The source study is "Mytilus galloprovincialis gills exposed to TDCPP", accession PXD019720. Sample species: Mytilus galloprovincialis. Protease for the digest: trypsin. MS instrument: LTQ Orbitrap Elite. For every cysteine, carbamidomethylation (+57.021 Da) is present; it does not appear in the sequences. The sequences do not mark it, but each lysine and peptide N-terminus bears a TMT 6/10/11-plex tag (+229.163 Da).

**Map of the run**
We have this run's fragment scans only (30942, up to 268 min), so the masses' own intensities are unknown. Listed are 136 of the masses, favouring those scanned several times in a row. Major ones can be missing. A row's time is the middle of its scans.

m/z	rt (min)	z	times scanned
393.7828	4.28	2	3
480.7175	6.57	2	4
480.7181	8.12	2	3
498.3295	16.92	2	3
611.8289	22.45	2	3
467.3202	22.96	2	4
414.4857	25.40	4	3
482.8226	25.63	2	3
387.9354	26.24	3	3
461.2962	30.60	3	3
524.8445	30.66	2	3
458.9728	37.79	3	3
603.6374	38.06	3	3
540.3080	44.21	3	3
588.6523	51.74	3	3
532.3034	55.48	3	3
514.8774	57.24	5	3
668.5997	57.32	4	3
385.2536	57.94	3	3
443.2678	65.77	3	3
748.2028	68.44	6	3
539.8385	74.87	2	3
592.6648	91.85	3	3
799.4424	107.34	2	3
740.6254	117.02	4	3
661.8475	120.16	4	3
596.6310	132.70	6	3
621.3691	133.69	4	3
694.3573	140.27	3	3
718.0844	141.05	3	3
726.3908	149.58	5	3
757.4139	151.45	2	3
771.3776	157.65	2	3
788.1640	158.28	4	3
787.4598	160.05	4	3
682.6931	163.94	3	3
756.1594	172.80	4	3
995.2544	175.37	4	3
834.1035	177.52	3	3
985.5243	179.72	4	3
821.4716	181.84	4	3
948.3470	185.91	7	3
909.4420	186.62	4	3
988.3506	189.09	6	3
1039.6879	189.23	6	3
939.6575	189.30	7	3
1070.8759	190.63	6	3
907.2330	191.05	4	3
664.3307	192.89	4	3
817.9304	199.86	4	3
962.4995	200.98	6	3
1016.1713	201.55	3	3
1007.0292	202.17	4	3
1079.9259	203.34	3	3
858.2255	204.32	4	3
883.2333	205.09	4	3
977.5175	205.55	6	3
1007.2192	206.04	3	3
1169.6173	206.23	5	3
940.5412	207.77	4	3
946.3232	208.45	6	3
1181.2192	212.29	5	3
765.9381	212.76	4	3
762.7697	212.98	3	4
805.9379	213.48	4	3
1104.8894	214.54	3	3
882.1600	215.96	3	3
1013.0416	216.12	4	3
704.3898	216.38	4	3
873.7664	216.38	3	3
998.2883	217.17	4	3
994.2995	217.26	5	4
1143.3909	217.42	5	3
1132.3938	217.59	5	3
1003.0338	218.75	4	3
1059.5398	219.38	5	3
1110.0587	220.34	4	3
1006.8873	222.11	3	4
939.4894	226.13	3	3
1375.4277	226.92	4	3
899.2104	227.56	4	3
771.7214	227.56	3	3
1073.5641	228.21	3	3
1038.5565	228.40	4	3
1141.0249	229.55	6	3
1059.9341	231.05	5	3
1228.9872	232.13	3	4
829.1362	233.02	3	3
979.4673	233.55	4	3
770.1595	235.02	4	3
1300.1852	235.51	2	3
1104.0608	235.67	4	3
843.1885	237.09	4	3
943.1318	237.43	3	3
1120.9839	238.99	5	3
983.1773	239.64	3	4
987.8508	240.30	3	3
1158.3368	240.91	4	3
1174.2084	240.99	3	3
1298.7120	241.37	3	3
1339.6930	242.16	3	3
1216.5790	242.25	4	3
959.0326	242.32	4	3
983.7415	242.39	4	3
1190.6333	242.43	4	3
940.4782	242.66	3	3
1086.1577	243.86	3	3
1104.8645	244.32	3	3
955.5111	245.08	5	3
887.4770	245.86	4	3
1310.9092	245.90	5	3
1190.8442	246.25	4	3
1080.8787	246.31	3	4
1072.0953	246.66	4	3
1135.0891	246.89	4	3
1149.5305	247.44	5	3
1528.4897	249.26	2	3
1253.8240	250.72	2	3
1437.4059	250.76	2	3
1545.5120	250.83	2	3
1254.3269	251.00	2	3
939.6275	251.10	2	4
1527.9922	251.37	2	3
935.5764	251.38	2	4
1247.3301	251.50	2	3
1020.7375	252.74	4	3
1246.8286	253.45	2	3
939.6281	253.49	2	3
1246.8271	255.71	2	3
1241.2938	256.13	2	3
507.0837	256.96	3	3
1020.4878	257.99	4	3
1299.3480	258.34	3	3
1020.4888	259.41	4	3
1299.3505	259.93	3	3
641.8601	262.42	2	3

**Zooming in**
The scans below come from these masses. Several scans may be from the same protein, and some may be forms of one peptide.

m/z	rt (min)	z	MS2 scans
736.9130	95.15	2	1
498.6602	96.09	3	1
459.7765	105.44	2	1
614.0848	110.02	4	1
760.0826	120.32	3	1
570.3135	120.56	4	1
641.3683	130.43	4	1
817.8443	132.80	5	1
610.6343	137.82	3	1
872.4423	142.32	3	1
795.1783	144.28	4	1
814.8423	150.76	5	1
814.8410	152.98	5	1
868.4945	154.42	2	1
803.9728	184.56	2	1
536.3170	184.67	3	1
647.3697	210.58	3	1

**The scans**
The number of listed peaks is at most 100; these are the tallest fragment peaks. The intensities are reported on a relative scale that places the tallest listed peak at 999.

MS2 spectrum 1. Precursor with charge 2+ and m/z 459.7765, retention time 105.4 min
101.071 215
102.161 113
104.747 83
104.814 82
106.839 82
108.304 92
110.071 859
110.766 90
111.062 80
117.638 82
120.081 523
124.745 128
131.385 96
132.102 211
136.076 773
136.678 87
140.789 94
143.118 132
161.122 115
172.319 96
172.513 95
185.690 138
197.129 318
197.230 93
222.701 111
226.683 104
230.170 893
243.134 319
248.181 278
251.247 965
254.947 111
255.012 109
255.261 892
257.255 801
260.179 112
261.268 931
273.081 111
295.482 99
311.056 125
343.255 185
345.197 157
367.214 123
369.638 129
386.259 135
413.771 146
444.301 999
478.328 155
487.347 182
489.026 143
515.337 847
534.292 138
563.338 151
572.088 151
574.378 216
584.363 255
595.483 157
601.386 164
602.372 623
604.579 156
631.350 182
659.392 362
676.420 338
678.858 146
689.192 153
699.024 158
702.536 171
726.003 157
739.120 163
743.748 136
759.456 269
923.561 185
Assignment: ITASGQL
Confidence: 98%
Marked peaks: imm. Q 101.071, y1+ 132.102, cleaved tag 230.170, y2-NH3+ 243.134, b1+ 343.255, b2+ 444.301, a3+ 487.347, b3+ 515.337, a4+ 574.378, b4-H2O+ 584.363, b4+ 602.372, b5+ 659.392

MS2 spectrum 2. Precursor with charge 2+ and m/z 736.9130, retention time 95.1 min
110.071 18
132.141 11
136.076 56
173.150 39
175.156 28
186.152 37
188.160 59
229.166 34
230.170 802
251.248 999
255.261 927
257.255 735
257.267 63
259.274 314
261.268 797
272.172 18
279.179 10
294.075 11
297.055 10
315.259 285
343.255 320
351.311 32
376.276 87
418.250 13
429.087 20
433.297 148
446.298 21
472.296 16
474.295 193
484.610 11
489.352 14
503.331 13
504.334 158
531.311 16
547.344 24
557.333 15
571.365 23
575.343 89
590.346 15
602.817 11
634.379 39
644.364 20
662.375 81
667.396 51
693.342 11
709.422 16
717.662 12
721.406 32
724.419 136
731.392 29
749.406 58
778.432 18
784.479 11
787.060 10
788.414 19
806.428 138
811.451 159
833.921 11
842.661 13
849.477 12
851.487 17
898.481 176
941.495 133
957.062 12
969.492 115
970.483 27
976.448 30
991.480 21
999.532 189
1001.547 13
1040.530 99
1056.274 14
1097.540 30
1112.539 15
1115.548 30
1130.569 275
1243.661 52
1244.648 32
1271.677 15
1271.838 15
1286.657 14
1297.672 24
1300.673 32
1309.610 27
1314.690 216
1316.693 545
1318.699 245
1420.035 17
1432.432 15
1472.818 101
Assignment: IMTSSGYAGK
Confidence: 99%
Marked peaks: imm. Y 136.076, cleaved tag 230.170, a1+ 315.259, b1+ 343.255, y1+ 376.276, y2+ 433.297, a2+ 446.298, b2+ 474.295, y3+ 504.334, a3+ 547.344, b3-H2O+ 557.333, b3+ 575.343, a4+ 634.379, b4-H2O+ 644.364, b4+ 662.375, y4+ 667.396, y5+ 724.419, b5-H2O+ 731.392, b5+ 749.406, a6+ 778.432, b6-H2O+ 788.414, b6+ 806.428, y6+ 811.451, y7+ 898.481, a7+ 941.495, b7+ 969.492, y8+ 999.532, b8+ 1040.530, b9+ 1097.540, y9+ 1130.569, prec+ 1472.818

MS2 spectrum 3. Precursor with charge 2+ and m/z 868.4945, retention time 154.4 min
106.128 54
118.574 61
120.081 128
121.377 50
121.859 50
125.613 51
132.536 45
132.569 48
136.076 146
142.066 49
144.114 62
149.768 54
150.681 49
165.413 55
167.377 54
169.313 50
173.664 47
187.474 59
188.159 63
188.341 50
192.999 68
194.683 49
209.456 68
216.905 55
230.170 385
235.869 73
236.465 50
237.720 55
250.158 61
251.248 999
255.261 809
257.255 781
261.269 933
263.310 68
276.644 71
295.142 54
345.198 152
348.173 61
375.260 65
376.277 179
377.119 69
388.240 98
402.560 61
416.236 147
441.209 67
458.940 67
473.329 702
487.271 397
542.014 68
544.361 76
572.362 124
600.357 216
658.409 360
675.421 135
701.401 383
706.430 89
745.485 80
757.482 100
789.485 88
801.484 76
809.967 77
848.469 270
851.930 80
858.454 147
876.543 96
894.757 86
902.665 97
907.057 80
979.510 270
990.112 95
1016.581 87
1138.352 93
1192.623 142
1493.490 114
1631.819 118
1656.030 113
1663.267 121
Assignment: DAALTFMVGGAPK
Confidence: 99%
Marked peaks: imm. F 120.081, cleaved tag 230.170, b1+ 345.198, y1+ 376.277, a2+ 388.240, b2+ 416.236, y2+ 473.329, b3+ 487.271, y3+ 544.361, a4+ 572.362, b4+ 600.357, y5+ 658.409, b5+ 701.401, y6+ 757.482, b6+ 848.469, b7+ 979.510, b10+ 1192.623

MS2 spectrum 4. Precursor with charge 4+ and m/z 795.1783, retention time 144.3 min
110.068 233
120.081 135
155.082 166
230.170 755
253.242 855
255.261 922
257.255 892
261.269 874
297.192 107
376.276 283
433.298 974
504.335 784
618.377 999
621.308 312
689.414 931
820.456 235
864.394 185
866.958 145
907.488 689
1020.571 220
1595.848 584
Assignment: FEDENFKLNHTGPGILSMANAGK
Confidence: 99%
Marked peaks: imm. F 120.081, int GP 155.082, cleaved tag 230.170, y1+ 376.276, y2+ 433.298, y3+ 504.335, y4+ 618.377, b3+ 621.308, y5+ 689.414, y6+ 820.456, b5+ 864.394, b10++ 866.958, y7+ 907.488, y8+ 1020.571, b9+ 1595.848

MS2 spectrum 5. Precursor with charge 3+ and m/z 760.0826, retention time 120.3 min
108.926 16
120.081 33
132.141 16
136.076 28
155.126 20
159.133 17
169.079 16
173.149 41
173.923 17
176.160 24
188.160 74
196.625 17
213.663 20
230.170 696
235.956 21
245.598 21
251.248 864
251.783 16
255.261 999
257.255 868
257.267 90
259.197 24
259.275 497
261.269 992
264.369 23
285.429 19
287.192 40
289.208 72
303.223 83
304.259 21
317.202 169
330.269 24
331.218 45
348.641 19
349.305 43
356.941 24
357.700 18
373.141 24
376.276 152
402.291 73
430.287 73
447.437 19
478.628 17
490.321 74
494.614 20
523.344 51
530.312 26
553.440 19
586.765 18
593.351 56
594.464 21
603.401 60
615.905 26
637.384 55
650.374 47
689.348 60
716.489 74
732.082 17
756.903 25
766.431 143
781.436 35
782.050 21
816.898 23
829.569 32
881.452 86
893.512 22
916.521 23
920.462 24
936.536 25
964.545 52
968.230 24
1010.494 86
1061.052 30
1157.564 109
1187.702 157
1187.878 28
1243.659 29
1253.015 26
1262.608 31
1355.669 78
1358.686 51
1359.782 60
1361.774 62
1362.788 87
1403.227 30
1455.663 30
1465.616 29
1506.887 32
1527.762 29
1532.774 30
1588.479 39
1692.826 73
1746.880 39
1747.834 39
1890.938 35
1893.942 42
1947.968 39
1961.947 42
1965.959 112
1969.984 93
Assignment: SIYGNKFEDENFK
Confidence: 90%
Marked peaks: imm. F 120.081, imm. Y 136.076, cleaved tag 230.170, a1+ 289.208, b1+ 317.202, y1+ 376.276, a2+ 402.291, b2+ 430.287, y2+ 523.344, b3+ 593.351, y3+ 637.384, b4+ 650.374, b9++ 756.903, y4+ 766.431, y5+ 881.452, y6+ 1010.494, y7+ 1157.564

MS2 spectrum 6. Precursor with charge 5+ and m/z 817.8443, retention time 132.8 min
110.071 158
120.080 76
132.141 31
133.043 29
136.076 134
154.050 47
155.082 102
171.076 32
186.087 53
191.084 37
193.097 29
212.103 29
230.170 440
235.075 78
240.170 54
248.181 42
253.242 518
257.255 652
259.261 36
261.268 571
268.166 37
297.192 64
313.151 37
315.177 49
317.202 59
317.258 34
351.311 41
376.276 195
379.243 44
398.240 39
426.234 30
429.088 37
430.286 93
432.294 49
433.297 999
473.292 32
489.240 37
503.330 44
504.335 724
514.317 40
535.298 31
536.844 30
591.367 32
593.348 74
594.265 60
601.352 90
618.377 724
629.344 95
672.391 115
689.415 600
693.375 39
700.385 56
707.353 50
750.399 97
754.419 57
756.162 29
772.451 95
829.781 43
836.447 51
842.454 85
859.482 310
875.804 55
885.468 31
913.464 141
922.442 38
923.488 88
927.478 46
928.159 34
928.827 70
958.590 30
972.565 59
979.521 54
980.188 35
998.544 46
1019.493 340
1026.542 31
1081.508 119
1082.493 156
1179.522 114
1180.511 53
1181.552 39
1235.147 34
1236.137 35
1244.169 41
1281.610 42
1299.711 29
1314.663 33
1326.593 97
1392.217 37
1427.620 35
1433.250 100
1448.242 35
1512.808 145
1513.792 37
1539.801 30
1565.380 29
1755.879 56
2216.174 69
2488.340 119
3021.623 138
Relative to scan 4, this peptide measures about 907.50 Da heavier. Recurring here: that scan's y1+, y2+, y3+, y4+ and y5+.
Assignment: SIYGNKFEDENFKLNHTGPGILSM[Oxidation]ANAGK
Confidence: 99%
Marked peaks: imm. H 110.071, imm. F 120.080, imm. Y 136.076, int GP 155.082, int AN 186.087, int GPG 212.103, cleaved tag 230.170, int SM[Oxidation] 235.075, int PGI 268.166, int TGPG 313.151, b1+ 317.202, y1+ 376.276, b2+ 430.286, y2+ 433.297, y3+ 504.335, b3+ 593.348, y4-NH3+ 601.352, y4+ 618.377, y5-NH3+ 672.391, y5+ 689.415, y6-CH4SO+ 772.451, b15+++ 829.781, y6+ 836.447, y7-CH4SO+ 859.482, y7+ 923.488, b18+++ 928.159, y8-CH4SO+ 972.565, b20+++ 979.521, b15++ 1244.169, b9+ 1512.808, b11+ 1755.879

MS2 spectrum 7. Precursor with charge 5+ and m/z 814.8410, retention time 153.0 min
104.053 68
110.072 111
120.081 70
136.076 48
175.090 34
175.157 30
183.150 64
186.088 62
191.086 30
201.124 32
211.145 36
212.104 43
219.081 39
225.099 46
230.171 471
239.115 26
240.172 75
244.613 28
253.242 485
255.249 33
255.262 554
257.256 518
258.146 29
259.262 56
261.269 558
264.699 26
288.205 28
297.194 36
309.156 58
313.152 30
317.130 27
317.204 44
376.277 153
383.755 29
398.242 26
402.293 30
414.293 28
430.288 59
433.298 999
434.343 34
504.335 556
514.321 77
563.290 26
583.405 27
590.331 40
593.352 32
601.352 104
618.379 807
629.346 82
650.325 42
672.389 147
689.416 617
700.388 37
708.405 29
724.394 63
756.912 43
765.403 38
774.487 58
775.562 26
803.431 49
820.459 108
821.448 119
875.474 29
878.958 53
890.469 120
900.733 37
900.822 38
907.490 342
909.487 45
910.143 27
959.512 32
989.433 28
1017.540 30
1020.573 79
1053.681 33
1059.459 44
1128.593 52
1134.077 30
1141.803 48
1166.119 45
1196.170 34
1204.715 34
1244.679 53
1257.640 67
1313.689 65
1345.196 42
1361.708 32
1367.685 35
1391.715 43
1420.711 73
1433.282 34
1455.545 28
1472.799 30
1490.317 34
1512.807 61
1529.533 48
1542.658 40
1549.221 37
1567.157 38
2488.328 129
Compared with scan 6, this peptide measures about 15.02 Da lighter. Recurring here: that scan's b2+, b3+, b9+, y1+, y2+, y3+, y4+ and y5+.
Assignment: SIYGNKFEDEN[Deamidated]FKLNHTGPGILSMANAGK
Confidence: 55%
Other candidates: SIYGNKFEDENFKLN[Deamidated]HTGPGILSMANAGK, probability 35%
These differ only in where the modification sits.
Marked peaks for the first candidate: imm. M 104.053, imm. H 110.072, imm. F 120.081, imm. Y 136.076, int AN 186.088, int SM-CO 191.086, int LS 201.124, int GPG 212.104, int SM 219.081, cleaved tag 230.171, int HT 239.115, int TGPG 313.152, int MAN 317.130, b1+ 317.204, y1+ 376.277, a2+ 402.293, b2+ 430.288, y2+ 433.298, y3+ 504.335, b3+ 593.352, y4-NH3+ 601.352, y4+ 618.379, y5-NH3+ 672.389, y5+ 689.416, b9++ 756.912, y6-NH3+ 803.431, y6+ 820.459, y7-NH3+ 890.469, y7+ 907.490, b17+++ 909.487, b21+++ 1017.540, y8+ 1020.573, b15++ 1244.679, b9+ 1512.807, b15+ 2488.328

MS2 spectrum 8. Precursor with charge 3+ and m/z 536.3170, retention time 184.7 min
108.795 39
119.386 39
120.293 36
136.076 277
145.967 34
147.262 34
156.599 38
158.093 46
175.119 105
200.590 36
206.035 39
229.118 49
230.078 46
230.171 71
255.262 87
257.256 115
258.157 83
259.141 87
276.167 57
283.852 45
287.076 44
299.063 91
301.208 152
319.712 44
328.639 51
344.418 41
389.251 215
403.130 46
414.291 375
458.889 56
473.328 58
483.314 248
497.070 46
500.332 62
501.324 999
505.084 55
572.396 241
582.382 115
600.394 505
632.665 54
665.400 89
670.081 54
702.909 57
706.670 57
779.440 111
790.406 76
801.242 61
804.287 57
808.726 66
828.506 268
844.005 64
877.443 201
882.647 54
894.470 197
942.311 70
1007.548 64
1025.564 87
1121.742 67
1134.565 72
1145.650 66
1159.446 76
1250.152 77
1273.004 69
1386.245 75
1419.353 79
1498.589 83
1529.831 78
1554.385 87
Assignment: ALSVLDNYLLTR
Confidence: 99%
Marked peaks: imm. Y 136.076, y1-NH3+ 158.093, y1+ 175.119, int LD 229.118, int DN 230.078, cleaved tag 230.171, y2-H2O+ 258.157, y2-NH3+ 259.141, y2+ 276.167, b1+ 301.208, y3+ 389.251, b2+ 414.291, a3+ 473.328, b3-H2O+ 483.314, b3+ 501.324, a4+ 572.396, b4-H2O+ 582.382, b4+ 600.394, y5+ 665.400, y6+ 779.440, b6+ 828.506, y7-NH3+ 877.443, y7+ 894.470, y8+ 1007.548

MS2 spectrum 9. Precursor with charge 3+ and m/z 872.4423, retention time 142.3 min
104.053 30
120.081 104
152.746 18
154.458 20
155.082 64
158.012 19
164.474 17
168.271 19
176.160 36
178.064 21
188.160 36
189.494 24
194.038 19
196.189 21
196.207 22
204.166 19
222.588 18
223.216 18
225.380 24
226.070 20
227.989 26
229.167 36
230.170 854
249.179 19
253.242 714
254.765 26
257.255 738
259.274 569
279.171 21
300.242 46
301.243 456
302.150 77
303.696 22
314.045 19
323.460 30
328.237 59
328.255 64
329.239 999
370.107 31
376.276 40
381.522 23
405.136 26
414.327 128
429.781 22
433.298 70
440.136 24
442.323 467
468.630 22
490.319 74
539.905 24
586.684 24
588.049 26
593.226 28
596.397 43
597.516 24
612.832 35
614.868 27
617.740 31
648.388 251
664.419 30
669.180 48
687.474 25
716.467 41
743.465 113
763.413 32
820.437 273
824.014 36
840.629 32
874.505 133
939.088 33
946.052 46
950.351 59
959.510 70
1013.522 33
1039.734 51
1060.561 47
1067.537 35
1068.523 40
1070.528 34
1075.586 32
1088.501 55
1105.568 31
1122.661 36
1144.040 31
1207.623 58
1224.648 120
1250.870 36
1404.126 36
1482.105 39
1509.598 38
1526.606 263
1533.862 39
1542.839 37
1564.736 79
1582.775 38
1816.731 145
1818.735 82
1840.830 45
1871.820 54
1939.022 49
Assignment: VIPGFMCQGGDFTRGDGTGGK
Confidence: 99%
Marked peaks: imm. M 104.053, imm. F 120.081, cleaved tag 230.170, a1+ 301.243, int PGF 302.150, b1+ 329.239, y1+ 376.276, a2+ 414.327, y2+ 433.298, b2+ 442.323, y3+ 490.319, b4+ 596.397, y10++ 612.832, y5+ 648.388, b5+ 743.465, y6+ 763.413, y7+ 820.437, b6+ 874.505, y8-NH3+ 959.510, y9-NH3+ 1060.561, y20++ 1144.040, y10-NH3+ 1207.623, y10+ 1224.648

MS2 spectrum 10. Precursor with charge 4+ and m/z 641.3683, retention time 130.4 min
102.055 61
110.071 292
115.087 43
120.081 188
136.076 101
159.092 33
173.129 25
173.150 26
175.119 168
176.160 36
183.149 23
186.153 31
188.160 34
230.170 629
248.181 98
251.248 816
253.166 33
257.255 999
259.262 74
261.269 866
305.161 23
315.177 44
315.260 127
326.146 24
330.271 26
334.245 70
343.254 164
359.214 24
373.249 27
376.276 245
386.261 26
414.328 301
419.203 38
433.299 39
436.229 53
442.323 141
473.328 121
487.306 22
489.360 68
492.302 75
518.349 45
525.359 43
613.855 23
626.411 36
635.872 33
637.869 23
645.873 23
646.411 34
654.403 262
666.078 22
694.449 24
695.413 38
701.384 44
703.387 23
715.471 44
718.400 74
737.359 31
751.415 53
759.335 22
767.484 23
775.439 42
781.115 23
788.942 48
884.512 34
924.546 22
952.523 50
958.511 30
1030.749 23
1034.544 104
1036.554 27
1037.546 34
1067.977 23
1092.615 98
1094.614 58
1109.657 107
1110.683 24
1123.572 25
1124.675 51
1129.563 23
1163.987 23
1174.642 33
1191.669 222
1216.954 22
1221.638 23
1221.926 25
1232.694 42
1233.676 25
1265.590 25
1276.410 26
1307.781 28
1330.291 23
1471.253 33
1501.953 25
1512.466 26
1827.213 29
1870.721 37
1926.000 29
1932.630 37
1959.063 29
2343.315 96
Assignment: IVM[Oxidation]ELRADVVPKTAENFR
Confidence: 99%
Marked peaks: imm. E 102.055, imm. F 120.081, y1+ 175.119, cleaved tag 230.170, y2-NH3+ 305.161, a1+ 315.260, b1+ 343.254, a2+ 414.328, y3-NH3+ 419.203, y3+ 436.229, b2+ 442.323, b3-CH4SO+ 525.359, y9++ 645.873, b4-CH4SO+ 654.403, y10++ 695.413, b4+ 718.400, y6+ 737.359, b5-CH4SO+ 767.484, y7+ 1094.614, b8-CH4SO+ 1109.657, y8-NH3+ 1174.642, y8+ 1191.669, b10-CH4SO+ 1307.781

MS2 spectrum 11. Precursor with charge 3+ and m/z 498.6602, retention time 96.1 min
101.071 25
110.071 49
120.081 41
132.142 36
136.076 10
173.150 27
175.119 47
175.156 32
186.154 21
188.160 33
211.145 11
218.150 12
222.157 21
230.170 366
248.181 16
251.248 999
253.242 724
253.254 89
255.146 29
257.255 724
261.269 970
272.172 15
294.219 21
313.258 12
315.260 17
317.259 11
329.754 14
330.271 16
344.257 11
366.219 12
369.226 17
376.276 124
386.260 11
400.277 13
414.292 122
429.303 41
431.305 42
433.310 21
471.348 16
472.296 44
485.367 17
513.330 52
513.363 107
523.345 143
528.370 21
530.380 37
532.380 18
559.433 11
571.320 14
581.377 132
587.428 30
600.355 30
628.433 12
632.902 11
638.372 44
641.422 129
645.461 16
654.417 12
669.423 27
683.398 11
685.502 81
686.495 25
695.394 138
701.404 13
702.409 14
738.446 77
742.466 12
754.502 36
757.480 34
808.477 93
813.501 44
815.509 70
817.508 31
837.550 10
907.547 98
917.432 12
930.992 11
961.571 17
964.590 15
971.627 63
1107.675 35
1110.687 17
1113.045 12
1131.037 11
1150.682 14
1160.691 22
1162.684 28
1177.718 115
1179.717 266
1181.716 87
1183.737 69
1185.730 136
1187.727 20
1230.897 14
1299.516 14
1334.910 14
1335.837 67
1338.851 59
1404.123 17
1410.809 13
Assignment: KVIGDFK
Confidence: 90%
Marked peaks: imm. F 120.081, cleaved tag 230.170, b1++ 294.219, y1+ 376.276, y2+ 523.345, a1+ 559.433, b1+ 587.428, y3+ 638.372, b2+ 686.495, y4+ 695.394, y5+ 808.477, y6+ 907.547, b5+ 971.627
Probably co-isolated: LAVQIPQHK (3+, m/z 497.99): b2+ 414.292, b3+ 513.363, b4+ 641.422, y4+ 738.446, b5+ 754.502

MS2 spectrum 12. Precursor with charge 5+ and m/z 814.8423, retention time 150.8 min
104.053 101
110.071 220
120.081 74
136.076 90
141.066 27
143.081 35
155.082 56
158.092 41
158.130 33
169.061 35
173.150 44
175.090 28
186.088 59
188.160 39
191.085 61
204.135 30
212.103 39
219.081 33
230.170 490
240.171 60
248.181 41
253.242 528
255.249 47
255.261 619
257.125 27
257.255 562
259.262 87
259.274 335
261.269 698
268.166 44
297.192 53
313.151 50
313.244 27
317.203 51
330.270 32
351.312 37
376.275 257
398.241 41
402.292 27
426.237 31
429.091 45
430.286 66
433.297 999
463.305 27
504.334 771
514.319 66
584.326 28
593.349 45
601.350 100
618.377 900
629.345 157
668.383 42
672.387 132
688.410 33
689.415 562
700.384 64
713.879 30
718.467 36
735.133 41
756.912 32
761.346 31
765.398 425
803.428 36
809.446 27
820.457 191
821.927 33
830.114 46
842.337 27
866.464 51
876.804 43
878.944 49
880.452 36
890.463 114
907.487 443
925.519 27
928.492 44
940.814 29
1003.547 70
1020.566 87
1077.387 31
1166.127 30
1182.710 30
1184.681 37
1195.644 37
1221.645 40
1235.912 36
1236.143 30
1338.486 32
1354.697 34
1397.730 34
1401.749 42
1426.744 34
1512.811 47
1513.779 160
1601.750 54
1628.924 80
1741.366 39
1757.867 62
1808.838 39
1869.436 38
Against scan 6, the neutral mass is about 15.01 Da lighter. The peaks in common include scan 6's b1+, b2+, b3+, y1+, y2+, y3+, y4+ and y5+.
Assignment: SIYGN[Deamidated]KFEDENFKLNHTGPGILSMANAGK
Confidence: 95%
Marked peaks: imm. M 104.053, imm. H 110.071, imm. F 120.081, imm. Y 136.076, int GP 155.082, int AN-CO 158.092, int AN 186.088, int SM-CO 191.085, int GPG 212.103, int SM 219.081, cleaved tag 230.170, int ANA 257.125, int PGI 268.166, int TGPG 313.151, b1+ 317.203, y1+ 376.275, a2+ 402.292, b2+ 430.286, y2+ 433.297, y3+ 504.334, b3+ 593.349, y4-NH3+ 601.350, y4+ 618.377, y5-NH3+ 672.387, y5+ 689.415, b5+ 765.398, y6-NH3+ 803.428, y6+ 820.457, b10++ 821.927, b15+++ 830.114, b11++ 878.944, y7-NH3+ 890.463, y7+ 907.487, b18+++ 928.492, y8-NH3+ 1003.547, y8+ 1020.566

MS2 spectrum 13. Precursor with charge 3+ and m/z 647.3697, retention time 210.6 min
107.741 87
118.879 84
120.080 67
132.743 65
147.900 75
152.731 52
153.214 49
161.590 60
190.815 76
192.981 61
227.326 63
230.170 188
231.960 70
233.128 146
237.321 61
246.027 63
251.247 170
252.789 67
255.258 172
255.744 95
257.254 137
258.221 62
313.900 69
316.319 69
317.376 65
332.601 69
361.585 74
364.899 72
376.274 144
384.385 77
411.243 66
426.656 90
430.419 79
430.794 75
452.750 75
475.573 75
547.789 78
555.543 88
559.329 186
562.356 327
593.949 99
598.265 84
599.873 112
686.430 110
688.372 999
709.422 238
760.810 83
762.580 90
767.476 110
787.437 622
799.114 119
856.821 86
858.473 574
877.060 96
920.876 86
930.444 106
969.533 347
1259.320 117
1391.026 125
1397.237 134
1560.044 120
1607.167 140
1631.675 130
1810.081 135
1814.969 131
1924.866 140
Assignment: DTLEVALPYFWK
Confidence: 99%
Marked peaks: imm. F 120.080, cleaved tag 230.170, y1+ 376.274, b3+ 559.329, y2+ 562.356, b4+ 688.372, y3+ 709.422, b5+ 787.437, b6+ 858.473, y5+ 969.533

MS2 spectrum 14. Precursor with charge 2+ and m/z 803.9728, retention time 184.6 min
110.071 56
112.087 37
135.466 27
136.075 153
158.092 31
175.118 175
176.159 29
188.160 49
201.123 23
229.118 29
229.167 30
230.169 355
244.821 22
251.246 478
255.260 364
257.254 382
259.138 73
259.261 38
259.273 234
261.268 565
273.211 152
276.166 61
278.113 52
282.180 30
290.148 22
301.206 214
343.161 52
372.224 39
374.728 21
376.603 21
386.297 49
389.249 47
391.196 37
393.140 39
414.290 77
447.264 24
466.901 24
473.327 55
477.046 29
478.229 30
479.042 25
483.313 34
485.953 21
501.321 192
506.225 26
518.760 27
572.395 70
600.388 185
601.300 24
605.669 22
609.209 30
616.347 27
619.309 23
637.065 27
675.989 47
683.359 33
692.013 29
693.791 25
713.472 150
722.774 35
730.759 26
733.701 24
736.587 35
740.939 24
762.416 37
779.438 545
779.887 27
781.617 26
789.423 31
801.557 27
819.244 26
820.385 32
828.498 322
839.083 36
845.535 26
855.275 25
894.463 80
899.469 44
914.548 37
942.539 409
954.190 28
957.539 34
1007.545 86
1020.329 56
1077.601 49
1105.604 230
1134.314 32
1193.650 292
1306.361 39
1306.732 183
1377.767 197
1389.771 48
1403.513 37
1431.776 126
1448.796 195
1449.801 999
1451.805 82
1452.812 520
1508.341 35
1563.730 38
Same neutral mass as scan 8, at another charge and at about the same time. Shared peaks include scan 8's b4+, b6+, y1+, y2+, y3+, y6+, y7+ and y8+.
Assignment: ALSVLDNYLLTR
Confidence: 99%
Marked peaks: imm. R-NH3 112.087, imm. Y 136.075, y1-NH3+ 158.092, y1+ 175.118, cleaved tag 230.169, y2-NH3+ 259.138, a1+ 273.211, y2+ 276.166, b1+ 301.206, int LDN 343.161, y3-NH3+ 372.224, a2+ 386.297, y3+ 389.249, int NYL 391.196, int DNY 393.140, b2+ 414.290, a3+ 473.327, b3-H2O+ 483.313, b3+ 501.321, int LDNY 506.225, a4+ 572.395, b4+ 600.388, b5+ 713.472, y6-NH3+ 762.416, y6+ 779.438, b6+ 828.498, y7+ 894.463, a7+ 914.548, b7+ 942.539, y8+ 1007.545, b8+ 1105.604, y10+ 1193.650, y11+ 1306.732

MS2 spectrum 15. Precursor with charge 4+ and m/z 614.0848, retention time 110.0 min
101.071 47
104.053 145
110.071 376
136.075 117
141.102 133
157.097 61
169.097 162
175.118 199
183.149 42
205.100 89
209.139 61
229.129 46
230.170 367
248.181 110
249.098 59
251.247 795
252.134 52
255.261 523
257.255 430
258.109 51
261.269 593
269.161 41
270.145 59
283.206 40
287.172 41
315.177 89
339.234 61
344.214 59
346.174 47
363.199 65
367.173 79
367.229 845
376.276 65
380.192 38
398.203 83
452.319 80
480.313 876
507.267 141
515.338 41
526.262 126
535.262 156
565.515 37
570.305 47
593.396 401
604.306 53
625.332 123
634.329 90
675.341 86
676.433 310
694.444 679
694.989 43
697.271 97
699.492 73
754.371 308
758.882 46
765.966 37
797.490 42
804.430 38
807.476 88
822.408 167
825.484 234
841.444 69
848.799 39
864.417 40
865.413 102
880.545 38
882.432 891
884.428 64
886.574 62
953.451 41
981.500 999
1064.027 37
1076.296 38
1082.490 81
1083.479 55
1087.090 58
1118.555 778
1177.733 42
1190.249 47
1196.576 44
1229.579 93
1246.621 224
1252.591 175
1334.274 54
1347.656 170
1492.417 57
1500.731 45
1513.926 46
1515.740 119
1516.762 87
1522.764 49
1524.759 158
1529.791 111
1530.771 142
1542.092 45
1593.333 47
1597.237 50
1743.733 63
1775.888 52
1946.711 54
Assignment: HIITMLPATQHVQEVYTSR
Confidence: 99%
Marked peaks: imm. Q 101.071, imm. M 104.053, imm. H 110.071, imm. Y 136.075, int PA-CO 141.102, int PA 169.097, y1+ 175.118, cleaved tag 230.170, int PAT-H2O 252.134, int QE 258.109, int PAT 270.145, a1+ 339.234, y3-NH3+ 346.174, y3+ 363.199, int TQH 367.173, b1+ 367.229, int PATQ 398.203, a2+ 452.319, b2+ 480.313, y4+ 526.262, int PATQH 535.262, b3+ 593.396, y5+ 625.332, int PATQHV 634.329, b4-H2O+ 676.433, b4+ 694.444, y6+ 754.371, a5+ 797.490, b5-H2O+ 807.476, b5+ 825.484, y7-H2O+ 864.417, y7+ 882.432, y8+ 981.500, y9+ 1118.555, y10-NH3+ 1229.579, y10+ 1246.621, y11+ 1347.656

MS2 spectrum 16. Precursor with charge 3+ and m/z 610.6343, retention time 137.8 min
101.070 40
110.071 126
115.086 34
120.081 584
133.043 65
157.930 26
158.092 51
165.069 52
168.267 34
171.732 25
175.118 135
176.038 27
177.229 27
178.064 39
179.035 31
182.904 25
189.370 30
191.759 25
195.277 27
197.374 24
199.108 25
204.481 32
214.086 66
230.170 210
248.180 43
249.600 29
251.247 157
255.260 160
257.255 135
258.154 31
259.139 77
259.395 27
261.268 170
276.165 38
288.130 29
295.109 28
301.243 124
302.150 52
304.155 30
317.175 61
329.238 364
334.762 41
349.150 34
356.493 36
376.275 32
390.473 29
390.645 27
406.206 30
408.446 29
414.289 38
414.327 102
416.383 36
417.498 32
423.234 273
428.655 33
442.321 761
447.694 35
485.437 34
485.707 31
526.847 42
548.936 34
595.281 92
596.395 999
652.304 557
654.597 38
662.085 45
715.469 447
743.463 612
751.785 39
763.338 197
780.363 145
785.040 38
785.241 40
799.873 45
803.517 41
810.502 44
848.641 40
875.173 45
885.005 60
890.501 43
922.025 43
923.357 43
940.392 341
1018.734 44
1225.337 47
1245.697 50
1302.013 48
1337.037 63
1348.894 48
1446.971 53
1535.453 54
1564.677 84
Against scan 9, this peptide measures about 785.42 Da lighter. The peaks in common include that scan's b1+, b2+, b4+ and b5+.
Assignment: VIPGFM[Oxidation]CQGGDFTR
Confidence: 99%
Marked peaks: imm. Q 101.070, imm. F 120.081, imm. C(cam) 133.043, y1-NH3+ 158.092, y1+ 175.118, cleaved tag 230.170, y2-H2O+ 258.154, y2-NH3+ 259.139, y2+ 276.165, int FM[Oxidation] 295.109, a1+ 301.243, int PGF 302.150, b1+ 329.238, y3-NH3+ 406.206, a2+ 414.327, y3+ 423.234, b2+ 442.321, y5+ 595.281, b4+ 596.395, y6+ 652.304, a5+ 715.469, b5+ 743.463, y7-NH3+ 763.338, y7+ 780.363, b6+ 890.501, y8-NH3+ 923.357, y8+ 940.392

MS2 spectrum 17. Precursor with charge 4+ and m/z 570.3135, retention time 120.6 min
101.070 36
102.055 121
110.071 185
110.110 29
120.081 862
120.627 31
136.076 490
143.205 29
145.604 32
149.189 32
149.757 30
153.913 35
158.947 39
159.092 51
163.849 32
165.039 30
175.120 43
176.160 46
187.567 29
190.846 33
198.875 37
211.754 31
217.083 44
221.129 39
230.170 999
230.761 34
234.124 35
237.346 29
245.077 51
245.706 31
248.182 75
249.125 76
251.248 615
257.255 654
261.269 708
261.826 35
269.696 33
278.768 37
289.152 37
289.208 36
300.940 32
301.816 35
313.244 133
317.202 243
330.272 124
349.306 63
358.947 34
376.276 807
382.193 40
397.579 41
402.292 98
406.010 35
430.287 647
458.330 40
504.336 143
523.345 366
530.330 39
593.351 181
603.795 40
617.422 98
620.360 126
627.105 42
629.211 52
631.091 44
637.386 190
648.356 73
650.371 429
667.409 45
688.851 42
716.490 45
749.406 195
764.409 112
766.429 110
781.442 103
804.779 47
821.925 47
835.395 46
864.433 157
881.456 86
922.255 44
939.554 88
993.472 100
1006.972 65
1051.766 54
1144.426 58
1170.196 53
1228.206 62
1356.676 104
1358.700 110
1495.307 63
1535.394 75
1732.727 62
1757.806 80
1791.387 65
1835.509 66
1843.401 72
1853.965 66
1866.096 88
Same neutral mass as scan 5, in a different charge state and at about the same time. Shared peaks include that scan's b2+, b3+, b4+, y1+, y2+, y3+, y4+ and y5+.
Assignment: SIYGNKFEDENFK
Confidence: 99%
Marked peaks: imm. E 102.055, imm. F 120.081, imm. Y 136.076, int ED-CO 217.083, cleaved tag 230.170, int ED 245.077, a1+ 289.208, b1+ 317.202, y1+ 376.276, a2+ 402.292, b2+ 430.287, y2+ 523.345, b3+ 593.351, y3-NH3+ 620.360, y3+ 637.386, b4+ 650.371, y4-NH3+ 749.406, b5+ 764.409, y4+ 766.429, y5-NH3+ 864.433, y5+ 881.456, y6-NH3+ 993.472

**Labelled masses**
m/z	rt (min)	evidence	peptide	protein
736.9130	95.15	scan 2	IMTSSGYAGK	3-hydroxyisobutyrate dehydrogenase (A0A8B6EHW7)
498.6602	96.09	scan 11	KVIGDFK	Elongation factor 1-gamma (A0A8B6FH66)
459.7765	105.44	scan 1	ITASGQL	Peptidyl-prolyl cis-trans isomerase (A0A8B6BIH5)
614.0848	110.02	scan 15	HIITMLPATQHVQEVYTSR	3-hydroxyisobutyrate dehydrogenase (A0A8B6EHW7)
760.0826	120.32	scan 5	SIYGNKFEDENFK	Peptidyl-prolyl cis-trans isomerase (A0A8B6BIH5)
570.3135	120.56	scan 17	SIYGNKFEDENFK	Peptidyl-prolyl cis-trans isomerase (A0A8B6BIH5)
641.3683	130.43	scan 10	IVM[Oxidation]ELRADVVPKTAENFR	Peptidyl-prolyl cis-trans isomerase (A0A8B6BIH5)
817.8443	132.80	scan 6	SIYGNKFEDENFKLNHTGPGILSM[Oxidation]ANAGK	Peptidyl-prolyl cis-trans isomerase (A0A8B6BIH5)
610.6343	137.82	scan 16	VIPGFM[Oxidation]CQGGDFTR	Peptidyl-prolyl cis-trans isomerase (A0A8B6BIH5)
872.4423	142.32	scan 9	VIPGFMCQGGDFTRGDGTGGK	Peptidyl-prolyl cis-trans isomerase (A0A8B6BIH5)
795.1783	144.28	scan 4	FEDENFKLNHTGPGILSMANAGK	Peptidyl-prolyl cis-trans isomerase (A0A8B6BIH5)
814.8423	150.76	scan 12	SIYGN[Deamidated]KFEDENFKLNHTGPGILSMANAGK	Peptidyl-prolyl cis-trans isomerase (A0A8B6BIH5)
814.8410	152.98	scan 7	SIYGNKFEDEN[Deamidated]FKLNHTGPGILSMANAGK (site uncertain)	Peptidyl-prolyl cis-trans isomerase (A0A8B6BIH5)
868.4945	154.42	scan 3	DAALTFMVGGAPK	3-hydroxyisobutyrate dehydrogenase (A0A8B6EHW7)
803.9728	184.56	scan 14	ALSVLDNYLLTR	Elongation factor 1-gamma (A0A8B6FH66)
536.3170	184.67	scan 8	ALSVLDNYLLTR	Elongation factor 1-gamma (A0A8B6FH66)
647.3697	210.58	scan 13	DTLEVALPYFWK	Elongation factor 1-gamma (A0A8B6FH66)

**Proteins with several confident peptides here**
- Scans 1, 4, 5, 6, 7, 9, 10, 12, 16 and 17: 7 peptides of Peptidyl-prolyl cis-trans isomerase (MGAL_10B026660, A0A8B6BIH5). These scans cover residues 34-51, 70-119 and 172-178 of its 178 residues.
- Scans 2, 3 and 15: 3 peptides of 3-hydroxyisobutyrate dehydrogenase (MGAL_10B085375, A0A8B6EHW7). These scans cover residues 101-119, 172-184 and 316-325 of its 341 residues.
- Scans 8, 11, 13 and 14: 3 peptides of Elongation factor 1-gamma (MGAL_10B038562, A0A8B6FH66). These scans cover residues 134-145, 198-204 and 288-299 of its 422 residues.